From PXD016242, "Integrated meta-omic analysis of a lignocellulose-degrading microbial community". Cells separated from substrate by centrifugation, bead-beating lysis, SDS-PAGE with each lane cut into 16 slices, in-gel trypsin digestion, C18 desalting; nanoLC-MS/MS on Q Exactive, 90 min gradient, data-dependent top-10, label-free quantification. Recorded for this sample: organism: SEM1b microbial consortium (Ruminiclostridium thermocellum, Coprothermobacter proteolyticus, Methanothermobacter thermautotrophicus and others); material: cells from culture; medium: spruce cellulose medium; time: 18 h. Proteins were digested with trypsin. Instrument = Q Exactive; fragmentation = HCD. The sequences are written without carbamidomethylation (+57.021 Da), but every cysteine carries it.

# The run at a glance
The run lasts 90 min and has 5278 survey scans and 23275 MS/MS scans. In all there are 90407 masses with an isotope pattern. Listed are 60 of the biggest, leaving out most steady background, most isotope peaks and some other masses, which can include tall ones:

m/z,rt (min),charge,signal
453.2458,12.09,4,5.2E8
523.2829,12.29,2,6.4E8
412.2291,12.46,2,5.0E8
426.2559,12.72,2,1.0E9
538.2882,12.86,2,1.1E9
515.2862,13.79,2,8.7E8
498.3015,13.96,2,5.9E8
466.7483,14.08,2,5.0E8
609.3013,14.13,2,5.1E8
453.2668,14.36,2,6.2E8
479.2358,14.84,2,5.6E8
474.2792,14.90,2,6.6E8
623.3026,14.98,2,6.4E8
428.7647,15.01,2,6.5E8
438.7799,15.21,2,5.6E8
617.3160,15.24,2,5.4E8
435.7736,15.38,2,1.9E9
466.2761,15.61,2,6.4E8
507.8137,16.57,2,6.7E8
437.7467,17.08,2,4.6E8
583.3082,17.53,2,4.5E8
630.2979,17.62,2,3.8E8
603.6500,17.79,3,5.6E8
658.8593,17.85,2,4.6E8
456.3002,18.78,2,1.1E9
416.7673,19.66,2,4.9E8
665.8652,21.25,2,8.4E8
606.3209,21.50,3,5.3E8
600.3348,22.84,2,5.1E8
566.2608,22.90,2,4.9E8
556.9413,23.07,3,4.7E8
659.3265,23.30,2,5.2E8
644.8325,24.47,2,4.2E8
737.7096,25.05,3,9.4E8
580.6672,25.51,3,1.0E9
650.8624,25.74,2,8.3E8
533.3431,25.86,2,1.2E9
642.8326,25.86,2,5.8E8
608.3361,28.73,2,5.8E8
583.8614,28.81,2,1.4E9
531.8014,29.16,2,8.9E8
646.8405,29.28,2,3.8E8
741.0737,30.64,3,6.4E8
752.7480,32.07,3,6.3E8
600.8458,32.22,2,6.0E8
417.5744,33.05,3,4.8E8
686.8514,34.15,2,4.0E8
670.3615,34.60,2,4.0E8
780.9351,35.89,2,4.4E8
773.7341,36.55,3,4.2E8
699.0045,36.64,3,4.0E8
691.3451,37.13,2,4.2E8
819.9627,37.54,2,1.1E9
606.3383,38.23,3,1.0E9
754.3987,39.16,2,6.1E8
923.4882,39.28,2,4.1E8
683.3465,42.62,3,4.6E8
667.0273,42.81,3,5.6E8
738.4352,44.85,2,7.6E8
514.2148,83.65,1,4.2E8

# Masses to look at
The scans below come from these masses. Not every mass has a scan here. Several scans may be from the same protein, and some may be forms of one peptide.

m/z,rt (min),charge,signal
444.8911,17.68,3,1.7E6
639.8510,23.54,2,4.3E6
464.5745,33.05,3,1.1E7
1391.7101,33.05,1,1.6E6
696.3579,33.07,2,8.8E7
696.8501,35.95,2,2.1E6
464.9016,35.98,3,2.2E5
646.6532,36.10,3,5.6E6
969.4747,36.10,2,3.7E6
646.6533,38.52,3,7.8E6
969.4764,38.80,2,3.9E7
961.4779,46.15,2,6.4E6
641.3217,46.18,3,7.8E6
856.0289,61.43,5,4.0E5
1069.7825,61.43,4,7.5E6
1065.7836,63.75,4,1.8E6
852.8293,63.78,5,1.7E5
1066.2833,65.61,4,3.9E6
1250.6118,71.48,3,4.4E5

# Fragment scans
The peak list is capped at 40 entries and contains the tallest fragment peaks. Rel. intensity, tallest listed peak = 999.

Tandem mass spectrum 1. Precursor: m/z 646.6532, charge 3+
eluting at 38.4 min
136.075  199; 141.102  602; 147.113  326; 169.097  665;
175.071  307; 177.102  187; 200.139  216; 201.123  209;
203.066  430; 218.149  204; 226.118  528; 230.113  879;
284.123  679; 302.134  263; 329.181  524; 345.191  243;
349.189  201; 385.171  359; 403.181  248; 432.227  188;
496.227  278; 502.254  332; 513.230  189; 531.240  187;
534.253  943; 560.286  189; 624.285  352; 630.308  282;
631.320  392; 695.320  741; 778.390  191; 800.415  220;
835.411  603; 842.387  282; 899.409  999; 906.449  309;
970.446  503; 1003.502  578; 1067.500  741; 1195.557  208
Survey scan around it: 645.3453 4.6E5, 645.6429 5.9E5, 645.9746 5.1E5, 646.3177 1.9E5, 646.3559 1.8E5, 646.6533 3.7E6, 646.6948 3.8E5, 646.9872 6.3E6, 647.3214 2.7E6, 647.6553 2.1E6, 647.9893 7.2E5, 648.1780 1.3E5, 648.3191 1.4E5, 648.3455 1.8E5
Candidate peptides:
* DSVTQVLGAPAGFAQM(ox)MAK, 85%
* DSVTQVLGAPAGFAQMM(ox)AK, 10%
The doubt is over which residue is modified.
From: 5,10-methenyltetrahydromethanopterin hydrogenase (hmd, O27211, Methanothermobacter thermautotrophicus)
Peak identities under the best match: {"141.102": "int AP-CO", "147.113": "y1", "169.097": "int AP", "175.071": "a2", "200.139": "y2-H2O", "201.123": "y2-NH3", "203.066": "b2", "218.149": "y2", "226.118": "int GAP", "230.113": "int TQ", "284.123": "b3-H2O", "302.134": "b3", "329.181": "int VTQ", "349.189": "y3", "385.171": "b4-H2O", "403.181": "b4", "432.227": "y4-CH4SO", "496.227": "y4", "502.254": "y10-CH4SO^2", "513.230": "b5-H2O", "531.240": "b5", "534.253": "y10^2", "560.286": "y5-CH4SO", "624.285": "y5", "630.308": "b6", "631.320": "y6-CH4SO", "695.320": "y6", "778.390": "y7-CH4SO", "800.415": "b8", "835.411": "y8-CH4SO", "842.387": "y7", "899.409": "y8", "906.449": "y9-CH4SO", "970.446": "y9", "1003.502": "y10-CH4SO", "1067.500": "y10", "1195.557": "y12"}

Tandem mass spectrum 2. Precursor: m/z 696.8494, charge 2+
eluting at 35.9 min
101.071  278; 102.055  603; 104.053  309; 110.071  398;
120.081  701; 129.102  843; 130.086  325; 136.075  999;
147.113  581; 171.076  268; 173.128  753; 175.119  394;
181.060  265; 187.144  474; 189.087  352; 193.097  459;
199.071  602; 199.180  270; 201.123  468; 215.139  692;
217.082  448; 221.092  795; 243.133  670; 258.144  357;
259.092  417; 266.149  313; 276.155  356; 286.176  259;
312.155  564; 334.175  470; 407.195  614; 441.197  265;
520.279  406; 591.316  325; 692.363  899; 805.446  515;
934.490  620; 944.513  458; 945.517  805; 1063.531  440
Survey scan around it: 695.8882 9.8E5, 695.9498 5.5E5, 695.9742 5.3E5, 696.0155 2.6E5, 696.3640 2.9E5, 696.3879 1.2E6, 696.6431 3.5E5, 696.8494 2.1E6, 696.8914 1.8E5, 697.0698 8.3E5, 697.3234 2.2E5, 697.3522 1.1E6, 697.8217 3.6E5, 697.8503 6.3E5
Candidate peptides:
* ESLEQ(deam)ITALMEK, 99%
From: 5,10-methenyltetrahydromethanopterin hydrogenase (hmd, O27211, Methanothermobacter thermautotrophicus)
Peak identities: {"102.055": "a1", "104.053": "imm M", "129.102": "y1-H2O", "130.086": "y1-NH3", "147.113": "y1", "173.128": "int SL-CO", "187.144": "int IT-CO", "189.087": "a2", "199.071": "b2-H2O", "201.123": "int SL", "215.139": "int IT", "217.082": "b2", "243.133": "int LE", "258.144": "y2-H2O", "259.092": "int EQ(deam)", "276.155": "y2", "286.176": "int ITA", "312.155": "b3-H2O", "407.195": "y3", "441.197": "b4-H2O", "520.279": "y4", "591.316": "y5", "692.363": "y6", "805.446": "y7", "934.490": "y8", "1063.531": "y9"}

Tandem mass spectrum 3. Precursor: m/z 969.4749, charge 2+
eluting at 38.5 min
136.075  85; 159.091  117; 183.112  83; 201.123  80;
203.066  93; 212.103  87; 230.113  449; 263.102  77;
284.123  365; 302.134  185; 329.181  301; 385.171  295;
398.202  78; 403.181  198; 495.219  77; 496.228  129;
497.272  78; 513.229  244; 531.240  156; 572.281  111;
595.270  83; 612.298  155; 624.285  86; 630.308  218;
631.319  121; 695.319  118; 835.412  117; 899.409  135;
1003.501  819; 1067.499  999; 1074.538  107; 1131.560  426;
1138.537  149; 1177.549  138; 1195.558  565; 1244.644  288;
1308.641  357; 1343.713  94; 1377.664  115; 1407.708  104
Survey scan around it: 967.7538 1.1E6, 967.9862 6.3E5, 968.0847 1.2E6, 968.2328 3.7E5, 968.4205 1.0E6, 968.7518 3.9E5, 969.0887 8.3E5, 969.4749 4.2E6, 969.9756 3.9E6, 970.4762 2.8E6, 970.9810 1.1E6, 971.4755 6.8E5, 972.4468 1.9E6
Same neutral mass as scan 1, at another charge and at about the same time. A modification may sit on another residue here, which would move the fragments between the two sites. Recurring here: scan 1's b5, b6, y4, y5, y6, y8, y10 and y12.
Candidate peptides:
* DSVTQVLGAPAGFAQMM(ox)AK, 55%
* DSVTQVLGAPAGFAQM(ox)MAK, 45%
The doubt is over which residue is modified.
From: 5,10-methenyltetrahydromethanopterin hydrogenase (hmd, O27211, Methanothermobacter thermautotrophicus)
Peak identities under the best match: {"201.123": "y2-NH3", "203.066": "b2", "212.103": "int TQ-H2O", "230.113": "int TQ", "284.123": "b3-H2O", "302.134": "b3", "329.181": "int VTQ", "385.171": "b4-H2O", "403.181": "b4", "496.228": "y4", "513.229": "b5-H2O", "531.240": "b5", "572.281": "int PAGFAQ", "612.298": "b6-H2O", "624.285": "y5", "630.308": "b6", "631.319": "y6-CH4SO", "695.319": "y6", "835.412": "y8-CH4SO", "899.409": "y8", "1003.501": "y10-CH4SO", "1067.499": "y10", "1074.538": "y11-CH4SO", "1131.560": "y12-CH4SO", "1138.537": "y11", "1195.558": "y12", "1244.644": "y13-CH4SO", "1308.641": "y13", "1343.713": "y14-CH4SO", "1407.708": "y14"}

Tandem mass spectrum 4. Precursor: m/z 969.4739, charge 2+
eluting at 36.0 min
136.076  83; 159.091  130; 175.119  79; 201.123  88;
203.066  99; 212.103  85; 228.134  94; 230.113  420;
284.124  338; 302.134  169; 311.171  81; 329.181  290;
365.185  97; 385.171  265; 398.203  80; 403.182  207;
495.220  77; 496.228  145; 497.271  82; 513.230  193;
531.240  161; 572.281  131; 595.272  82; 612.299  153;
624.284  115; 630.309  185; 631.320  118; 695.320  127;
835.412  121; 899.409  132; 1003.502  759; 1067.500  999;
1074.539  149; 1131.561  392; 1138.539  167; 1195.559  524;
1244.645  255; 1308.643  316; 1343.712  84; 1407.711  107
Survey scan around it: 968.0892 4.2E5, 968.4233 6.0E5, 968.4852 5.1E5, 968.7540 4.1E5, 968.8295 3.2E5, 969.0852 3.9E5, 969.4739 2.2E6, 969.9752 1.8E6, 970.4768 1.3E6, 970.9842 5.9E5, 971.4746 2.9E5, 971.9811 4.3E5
Same neutral mass as scan 1, at another charge, but 2 min earlier. A modification may sit on another residue here, which would move the fragments between the two sites. Shared peaks include scan 1's b5, b6, y4, y5, y6, y8, y10 and y12.
Candidate peptides:
* DSVTQVLGAPAGFAQMM(ox)AK, 95%
From: 5,10-methenyltetrahydromethanopterin hydrogenase (hmd, O27211, Methanothermobacter thermautotrophicus)
Peak identities: {"201.123": "y2-NH3", "203.066": "b2", "212.103": "int TQ-H2O", "228.134": "int QV", "230.113": "int TQ", "284.124": "b3-H2O", "302.134": "b3", "311.171": "int VTQ-H2O", "329.181": "int VTQ", "365.185": "y3", "385.171": "b4-H2O", "403.182": "b4", "496.228": "y4", "513.230": "b5-H2O", "531.240": "b5", "572.281": "int PAGFAQ", "612.299": "b6-H2O", "624.284": "y5", "630.309": "b6", "631.320": "y6-CH4SO", "695.320": "y6", "835.412": "y8-CH4SO", "899.409": "y8", "1003.502": "y10-CH4SO", "1067.500": "y10", "1074.539": "y11-CH4SO", "1131.561": "y12-CH4SO", "1138.539": "y11", "1195.559": "y12", "1244.645": "y13-CH4SO", "1308.643": "y13", "1343.712": "y14-CH4SO", "1407.711": "y14"}

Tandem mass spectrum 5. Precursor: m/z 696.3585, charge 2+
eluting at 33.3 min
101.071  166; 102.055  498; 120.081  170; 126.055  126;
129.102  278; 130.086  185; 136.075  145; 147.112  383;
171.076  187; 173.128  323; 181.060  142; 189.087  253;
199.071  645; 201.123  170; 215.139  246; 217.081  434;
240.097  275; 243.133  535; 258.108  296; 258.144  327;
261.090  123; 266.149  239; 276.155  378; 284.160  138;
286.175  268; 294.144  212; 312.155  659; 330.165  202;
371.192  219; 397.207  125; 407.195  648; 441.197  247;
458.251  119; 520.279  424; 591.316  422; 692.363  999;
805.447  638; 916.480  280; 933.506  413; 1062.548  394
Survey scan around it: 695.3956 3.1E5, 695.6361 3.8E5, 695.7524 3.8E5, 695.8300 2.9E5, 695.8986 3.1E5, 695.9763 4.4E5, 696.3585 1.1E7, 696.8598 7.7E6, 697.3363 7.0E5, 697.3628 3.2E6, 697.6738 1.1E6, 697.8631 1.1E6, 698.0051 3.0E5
Against scan 2, this peptide measures about 0.98 Da lighter. Recurring here: scan 2's b2, y1, y2, y3, y4, y5, y6 and y7. Moved by the same mass: scan 2's y8 to 933.506, y9 to 1062.548.
Candidate peptides:
* ESLEQITALMEK, 99%
From: 5,10-methenyltetrahydromethanopterin hydrogenase (hmd, O27211, Methanothermobacter thermautotrophicus)
Peak identities: {"101.071": "imm Q", "102.055": "a1", "129.102": "y1-H2O", "130.086": "y1-NH3", "147.112": "y1", "173.128": "int SL-CO", "189.087": "a2", "199.071": "b2-H2O", "201.123": "int SL", "215.139": "int IT", "217.081": "b2", "240.097": "int EQ-H2O", "243.133": "int LE", "258.108": "int EQ", "258.144": "y2-H2O", "261.090": "int ME", "276.155": "y2", "286.175": "int ITA", "312.155": "b3-H2O", "330.165": "b3", "371.192": "int LEQ", "407.195": "y3", "441.197": "b4-H2O", "458.251": "y8-H2O^2", "520.279": "y4", "591.316": "y5", "692.363": "y6", "805.447": "y7", "916.480": "y8-NH3", "933.506": "y8", "1062.548": "y9"}

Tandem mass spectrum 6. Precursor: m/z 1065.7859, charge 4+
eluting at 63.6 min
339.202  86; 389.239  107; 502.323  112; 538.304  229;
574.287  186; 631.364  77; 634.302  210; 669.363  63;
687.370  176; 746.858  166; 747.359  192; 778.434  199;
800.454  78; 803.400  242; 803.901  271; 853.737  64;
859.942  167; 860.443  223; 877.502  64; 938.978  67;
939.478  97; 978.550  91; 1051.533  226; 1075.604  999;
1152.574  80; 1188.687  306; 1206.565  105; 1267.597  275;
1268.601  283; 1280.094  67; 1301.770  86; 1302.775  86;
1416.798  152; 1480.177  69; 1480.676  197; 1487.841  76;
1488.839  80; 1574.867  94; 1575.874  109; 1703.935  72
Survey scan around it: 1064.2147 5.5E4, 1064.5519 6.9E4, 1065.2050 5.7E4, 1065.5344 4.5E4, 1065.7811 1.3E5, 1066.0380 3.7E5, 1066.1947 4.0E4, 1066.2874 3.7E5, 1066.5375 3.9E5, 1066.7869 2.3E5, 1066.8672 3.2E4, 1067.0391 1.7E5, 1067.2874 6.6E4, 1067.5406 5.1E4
Candidate peptides:
* VGIDKMEEHLDPGALLGTADSM(ox)NFGASADILPTVFEILEK, 90%
From: 5,10-methenyltetrahydromethanopterin hydrogenase (hmd, O27211, Methanothermobacter thermautotrophicus)
Peak identities: {"339.202": "int PGAL", "389.239": "y3", "502.323": "y4", "538.304": "y9^2", "574.287": "int PTVFE", "631.364": "y5", "634.302": "b11^2", "687.370": "int PTVFEI", "746.858": "b14^2", "747.359": "b14^2 iso1", "778.434": "y6", "803.400": "b15^2", "803.901": "b15^2 iso1", "859.942": "b16^2", "860.443": "b16^2 iso1", "877.502": "y7", "938.978": "b18^2", "939.478": "b18^2 iso1", "978.550": "y8", "1075.604": "y9", "1152.574": "b10", "1188.687": "y10", "1267.597": "b11", "1268.601": "b11 iso1", "1301.770": "y11", "1302.775": "y11 iso1", "1416.798": "y12", "1480.177": "b29^2", "1480.676": "b29^2 iso1", "1487.841": "y13", "1488.839": "y13 iso1", "1574.867": "y14", "1575.874": "y14 iso1"}

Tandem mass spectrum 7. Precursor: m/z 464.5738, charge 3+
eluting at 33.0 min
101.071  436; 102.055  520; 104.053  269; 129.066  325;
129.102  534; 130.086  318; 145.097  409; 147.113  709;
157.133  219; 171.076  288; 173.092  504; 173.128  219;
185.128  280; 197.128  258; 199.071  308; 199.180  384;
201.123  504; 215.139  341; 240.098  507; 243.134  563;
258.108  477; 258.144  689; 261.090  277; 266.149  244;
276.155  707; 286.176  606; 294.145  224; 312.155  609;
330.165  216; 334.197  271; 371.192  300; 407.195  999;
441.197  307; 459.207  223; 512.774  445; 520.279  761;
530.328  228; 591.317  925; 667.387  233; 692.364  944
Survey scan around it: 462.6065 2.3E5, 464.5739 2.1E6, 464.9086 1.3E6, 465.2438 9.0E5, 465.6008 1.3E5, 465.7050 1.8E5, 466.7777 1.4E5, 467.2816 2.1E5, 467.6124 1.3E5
The same neutral mass as scan 5, in a different charge state and at about the same time. Shared peaks include that scan's b3, y1, y2, y3, y4, y5 and y6.
Candidate peptides:
* ESLEQITALMEK, 99%
From: 5,10-methenyltetrahydromethanopterin hydrogenase (hmd, O27211, Methanothermobacter thermautotrophicus)
Peak identities: {"101.071": "imm Q", "102.055": "a1", "104.053": "imm M", "129.102": "y1-H2O", "130.086": "y1-NH3", "145.097": "int TA-CO", "147.113": "y1", "157.133": "int AL-CO", "173.092": "int TA", "173.128": "int SL-CO", "185.128": "int AL", "197.128": "int IT-H2O", "199.071": "b2-H2O", "201.123": "int SL", "215.139": "int IT", "240.098": "int EQ-H2O", "243.134": "int LE", "258.108": "int EQ", "258.144": "y2-H2O", "261.090": "int ME", "276.155": "y2", "286.176": "int ITA", "312.155": "b3-H2O", "330.165": "b3", "371.192": "int LEQ", "407.195": "y3", "441.197": "b4-H2O", "459.207": "b4", "520.279": "y4", "591.317": "y5", "692.364": "y6"}

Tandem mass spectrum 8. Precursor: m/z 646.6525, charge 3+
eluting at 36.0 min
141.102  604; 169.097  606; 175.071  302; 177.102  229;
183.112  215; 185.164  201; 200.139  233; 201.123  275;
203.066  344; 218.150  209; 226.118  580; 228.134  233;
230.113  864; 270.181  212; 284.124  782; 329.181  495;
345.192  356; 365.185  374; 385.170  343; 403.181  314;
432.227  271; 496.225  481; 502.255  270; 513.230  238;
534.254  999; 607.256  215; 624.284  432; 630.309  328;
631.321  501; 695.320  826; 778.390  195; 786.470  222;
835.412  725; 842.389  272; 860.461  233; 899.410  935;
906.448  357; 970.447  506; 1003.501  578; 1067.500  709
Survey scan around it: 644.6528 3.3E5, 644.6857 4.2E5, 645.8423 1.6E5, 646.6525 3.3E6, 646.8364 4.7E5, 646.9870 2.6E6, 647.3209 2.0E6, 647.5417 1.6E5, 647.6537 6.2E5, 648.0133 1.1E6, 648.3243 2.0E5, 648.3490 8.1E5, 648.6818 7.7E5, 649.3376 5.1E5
Same precursor as scan 1, but 2 min earlier. A modification may sit on another residue here, which would move the fragments between the two sites. The peaks in common include that scan's y4, y5, y6, y7, y8, y9, y10 and y10^2.
Candidate peptides:
* DSVTQVLGAPAGFAQMM(ox)AK, 95%
From: 5,10-methenyltetrahydromethanopterin hydrogenase (hmd, O27211, Methanothermobacter thermautotrophicus)
Peak identities: {"141.102": "int AP-CO", "169.097": "int AP", "175.071": "a2", "200.139": "y2-H2O", "201.123": "y2-NH3", "203.066": "b2", "218.150": "y2", "226.118": "int GAP", "228.134": "int QV", "230.113": "int TQ", "270.181": "int VLG", "284.124": "b3-H2O", "329.181": "int VTQ", "365.185": "y3", "385.170": "b4-H2O", "403.181": "b4", "432.227": "y4-CH4SO", "496.225": "y4", "502.255": "y10-CH4SO^2", "513.230": "b5-H2O", "534.254": "y10^2", "607.256": "y5-NH3", "624.284": "y5", "630.309": "b6", "631.321": "y6-CH4SO", "695.320": "y6", "778.390": "y7-CH4SO", "835.412": "y8-CH4SO", "842.389": "y7", "899.410": "y8", "906.448": "y9-CH4SO", "970.447": "y9", "1003.501": "y10-CH4SO", "1067.500": "y10"}

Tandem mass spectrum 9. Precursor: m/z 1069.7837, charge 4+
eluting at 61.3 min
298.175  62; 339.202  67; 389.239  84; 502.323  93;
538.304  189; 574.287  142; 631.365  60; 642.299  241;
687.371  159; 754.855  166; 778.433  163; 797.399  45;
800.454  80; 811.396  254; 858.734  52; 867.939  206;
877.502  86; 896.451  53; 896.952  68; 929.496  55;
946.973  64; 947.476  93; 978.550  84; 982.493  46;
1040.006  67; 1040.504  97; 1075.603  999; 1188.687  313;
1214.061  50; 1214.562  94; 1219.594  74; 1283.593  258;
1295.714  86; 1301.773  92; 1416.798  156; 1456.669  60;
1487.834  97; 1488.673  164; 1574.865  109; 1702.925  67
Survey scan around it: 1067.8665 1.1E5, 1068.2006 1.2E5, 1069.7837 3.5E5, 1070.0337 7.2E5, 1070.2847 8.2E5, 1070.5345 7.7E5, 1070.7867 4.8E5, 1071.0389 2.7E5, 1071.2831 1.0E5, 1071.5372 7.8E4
Against scan 6, this peptide measures about 15.99 Da heavier. The peaks in common include that scan's y8, y9, y9^2, y10, y11, y12, y13 and y14. Moved by the same mass, divided by the ion's charge: scan 6's b11 to 1283.593, b11^2 to 642.299, b14^2 to 754.855, b15^2 to 811.396, b16^2 to 867.939.
Candidate peptides:
* VGIDKM(ox)EEHLDPGALLGTADSM(ox)NFGASADILPTVFEILEK, 99%
From: 5,10-methenyltetrahydromethanopterin hydrogenase (hmd, O27211, Methanothermobacter thermautotrophicus)
Peak identities: {"298.175": "int PTV", "339.202": "int PGAL", "389.239": "y3", "502.323": "y4", "538.304": "y9^2", "574.287": "int PTVFE", "631.365": "y5", "642.299": "b11^2", "687.371": "int PTVFEI", "754.855": "b14^2", "778.433": "y6", "811.396": "b15^2", "858.734": "b24^3", "867.939": "b16^2", "877.502": "y7", "896.451": "b17^2", "896.952": "b17^2 iso1", "946.973": "b18^2", "947.476": "b18^2 iso1", "978.550": "y8", "982.493": "b19^2", "1040.006": "b20^2", "1040.504": "b20^2 iso1", "1075.603": "y9", "1188.687": "y10", "1214.061": "b23^2", "1214.562": "b23^2 iso1", "1219.594": "b11-CH4SO", "1283.593": "b11", "1301.773": "y11", "1416.798": "y12", "1487.834": "y13", "1574.865": "y14", "1702.925": "y16"}

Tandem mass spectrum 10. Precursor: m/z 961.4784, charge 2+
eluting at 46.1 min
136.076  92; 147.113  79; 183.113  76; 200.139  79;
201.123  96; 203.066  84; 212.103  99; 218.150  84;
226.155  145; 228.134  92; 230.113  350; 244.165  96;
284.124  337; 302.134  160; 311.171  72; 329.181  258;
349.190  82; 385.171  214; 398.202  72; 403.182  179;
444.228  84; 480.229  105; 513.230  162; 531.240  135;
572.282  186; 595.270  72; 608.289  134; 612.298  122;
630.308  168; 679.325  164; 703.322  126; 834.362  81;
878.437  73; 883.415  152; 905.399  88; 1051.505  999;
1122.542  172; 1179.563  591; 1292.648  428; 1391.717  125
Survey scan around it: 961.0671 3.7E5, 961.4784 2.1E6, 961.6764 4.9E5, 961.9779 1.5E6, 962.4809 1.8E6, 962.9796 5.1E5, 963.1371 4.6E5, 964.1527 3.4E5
Against scan 4, the neutral mass is about 15.99 Da lighter. The peaks in common include scan 4's b2, b3, b4, b5 and b6. Moved by the same mass: that scan's y3 to 349.190, y4 to 480.229, y5 to 608.289, y6 to 679.325, y8 to 883.415.
Candidate peptides:
* DSVTQVLGAPAGFAQMMAK, 99%
From: 5,10-methenyltetrahydromethanopterin hydrogenase (hmd, O27211, Methanothermobacter thermautotrophicus)
Peak identities: {"147.113": "y1", "200.139": "y2-H2O", "201.123": "y2-NH3", "203.066": "b2", "212.103": "int TQ-H2O", "218.150": "y2", "228.134": "int QV", "230.113": "int TQ", "284.124": "b3-H2O", "302.134": "b3", "311.171": "int VTQ-H2O", "329.181": "int VTQ", "349.190": "y3", "385.171": "b4-H2O", "403.182": "b4", "480.229": "y4", "513.230": "b5-H2O", "531.240": "b5", "572.282": "int PAGFAQ", "608.289": "y5", "612.298": "b6-H2O", "630.308": "b6", "679.325": "y6", "883.415": "y8", "1051.505": "y10", "1122.542": "y11", "1179.563": "y12", "1292.648": "y13", "1391.717": "y14"}

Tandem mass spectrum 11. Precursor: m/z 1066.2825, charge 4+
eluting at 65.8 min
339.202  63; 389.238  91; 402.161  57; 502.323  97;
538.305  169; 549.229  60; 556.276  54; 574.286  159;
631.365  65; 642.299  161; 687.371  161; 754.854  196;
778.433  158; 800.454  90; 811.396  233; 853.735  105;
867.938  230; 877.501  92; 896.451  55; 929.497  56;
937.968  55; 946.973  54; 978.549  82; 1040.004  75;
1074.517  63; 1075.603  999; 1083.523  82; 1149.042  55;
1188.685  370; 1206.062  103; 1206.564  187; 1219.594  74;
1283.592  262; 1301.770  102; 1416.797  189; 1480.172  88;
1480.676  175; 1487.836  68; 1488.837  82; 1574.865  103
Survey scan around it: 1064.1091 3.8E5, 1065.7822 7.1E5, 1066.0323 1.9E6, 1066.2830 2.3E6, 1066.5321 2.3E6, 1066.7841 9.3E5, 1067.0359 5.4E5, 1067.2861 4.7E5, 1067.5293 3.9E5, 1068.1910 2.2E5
Candidate peptides:
* VGIDKM(ox)EEHLDPGALLGTADSMNFGASADILPTVFEILEK at M+2, 85%
* VGIDKM(ox)EEHLDPGALLGTADSMN(deam)FGASADILPTVFEILEK at M+1, 10%
The extra dalton could be deamidation or an isotope peak.
From: 5,10-methenyltetrahydromethanopterin hydrogenase (hmd, O27211, Methanothermobacter thermautotrophicus)
Peak identities under the best match: {"339.202": "int PGAL", "389.238": "y3", "502.323": "y4", "538.305": "y9^2", "574.286": "int PTVFE", "631.365": "y5", "642.299": "b11^2", "687.371": "int PTVFEI", "754.854": "b14^2", "778.433": "y6", "811.396": "b15^2", "867.938": "b16^2", "877.501": "y7", "896.451": "b17^2", "937.968": "b18-H2O^2", "946.973": "b18^2", "978.549": "y8", "1040.004": "b20^2", "1074.517": "b21-H2O^2", "1075.603": "y9", "1083.523": "b21^2", "1149.042": "b22^2", "1188.685": "y10", "1206.062": "b23^2", "1206.564": "b23^2 iso1", "1219.594": "b11-CH4SO", "1283.592": "b11", "1301.770": "y11", "1416.797": "y12", "1480.172": "b29^2", "1480.676": "b29^2 iso1", "1487.836": "y13", "1488.837": "y13 iso1", "1574.865": "y14"}

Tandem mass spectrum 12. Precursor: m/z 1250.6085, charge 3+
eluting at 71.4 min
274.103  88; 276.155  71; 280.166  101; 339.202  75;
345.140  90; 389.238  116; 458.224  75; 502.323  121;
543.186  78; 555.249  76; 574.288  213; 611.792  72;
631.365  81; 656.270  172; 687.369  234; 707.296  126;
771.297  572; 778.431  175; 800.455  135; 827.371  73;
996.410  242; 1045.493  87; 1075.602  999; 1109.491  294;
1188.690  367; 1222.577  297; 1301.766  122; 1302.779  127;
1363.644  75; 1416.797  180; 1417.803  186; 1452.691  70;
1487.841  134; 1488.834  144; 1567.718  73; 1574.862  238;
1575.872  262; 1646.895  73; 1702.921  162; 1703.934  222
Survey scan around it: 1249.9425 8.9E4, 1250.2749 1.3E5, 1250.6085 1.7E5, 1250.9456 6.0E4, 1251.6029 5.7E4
Candidate peptides:
* M(ox)EEHLDPGALLGTADSMNFGASADILPTVFEILEK at M+2, 80%
* M(ox)EEHLDPGALLGTADSMN(deam)FGASADILPTVFEILEK at M+1, 15%
The extra dalton could be deamidation or an isotope peak.
From: 5,10-methenyltetrahydromethanopterin hydrogenase (hmd, O27211, Methanothermobacter thermautotrophicus)
Peak identities under the best match: {"274.103": "int ADS", "276.155": "y2", "339.202": "int PGAL", "345.140": "int GTAD", "389.238": "y3", "502.323": "y4", "543.186": "b4", "555.249": "b10^2", "574.288": "int PTVFE", "611.792": "b11^2", "631.365": "y5", "656.270": "b5", "687.369": "int PTVFEI", "707.296": "b6-CH4SO", "771.297": "b6", "778.431": "y6", "827.371": "b16^2", "996.410": "b9", "1045.493": "b10-CH4SO", "1075.602": "y9", "1109.491": "b10", "1188.690": "y10", "1222.577": "b11", "1301.766": "y11", "1302.779": "y11 iso1", "1416.797": "y12", "1417.803": "y12 iso1", "1487.841": "y13", "1488.834": "y13 iso1", "1574.862": "y14", "1575.872": "y14 iso1", "1702.921": "y16", "1703.934": "y16 iso1"}

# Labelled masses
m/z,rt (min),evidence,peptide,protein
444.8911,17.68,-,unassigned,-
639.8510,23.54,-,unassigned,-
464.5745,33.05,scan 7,ESLEQITALMEK,hmd
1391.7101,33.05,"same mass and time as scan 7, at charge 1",ESLEQITALMEK,hmd
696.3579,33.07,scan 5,ESLEQITALMEK,hmd
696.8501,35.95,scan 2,ESLEQ(deam)ITALMEK,hmd
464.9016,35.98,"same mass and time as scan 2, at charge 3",ESLEQ(deam)ITALMEK,hmd
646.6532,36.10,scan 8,DSVTQVLGAPAGFAQMM(ox)AK,hmd
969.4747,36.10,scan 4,DSVTQVLGAPAGFAQMM(ox)AK,hmd
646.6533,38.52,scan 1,DSVTQVLGAPAGFAQM(ox)MAK (site uncertain),hmd
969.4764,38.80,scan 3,DSVTQVLGAPAGFAQMM(ox)AK (site uncertain),hmd
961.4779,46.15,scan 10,DSVTQVLGAPAGFAQMMAK,hmd
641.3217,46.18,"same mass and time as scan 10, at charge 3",DSVTQVLGAPAGFAQMMAK,hmd
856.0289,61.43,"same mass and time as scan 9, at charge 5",VGIDKM(ox)EEHLDPGALLGTADSM(ox)NFGASADILPTVFEILEK,hmd
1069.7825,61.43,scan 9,VGIDKM(ox)EEHLDPGALLGTADSM(ox)NFGASADILPTVFEILEK,hmd
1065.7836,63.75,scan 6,VGIDKMEEHLDPGALLGTADSM(ox)NFGASADILPTVFEILEK,hmd
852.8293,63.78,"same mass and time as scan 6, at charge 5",VGIDKMEEHLDPGALLGTADSM(ox)NFGASADILPTVFEILEK,hmd
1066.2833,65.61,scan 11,VGIDKM(ox)EEHLDPGALLGTADSMNFGASADILPTVFEILEK at M+2,hmd
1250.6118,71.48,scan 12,M(ox)EEHLDPGALLGTADSMNFGASADILPTVFEILEK at M+2 (uncertain),hmd

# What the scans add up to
- Scans 1, 2, 3, 4, 5, 6, 7, 8, 9, 10, 11 and 12: 4 peptides of 5,10-methenyltetrahydromethanopterin hydrogenase (hmd, O27211, Methanothermobacter thermautotrophicus). These scans cover residues 271-341 of its 344 residues.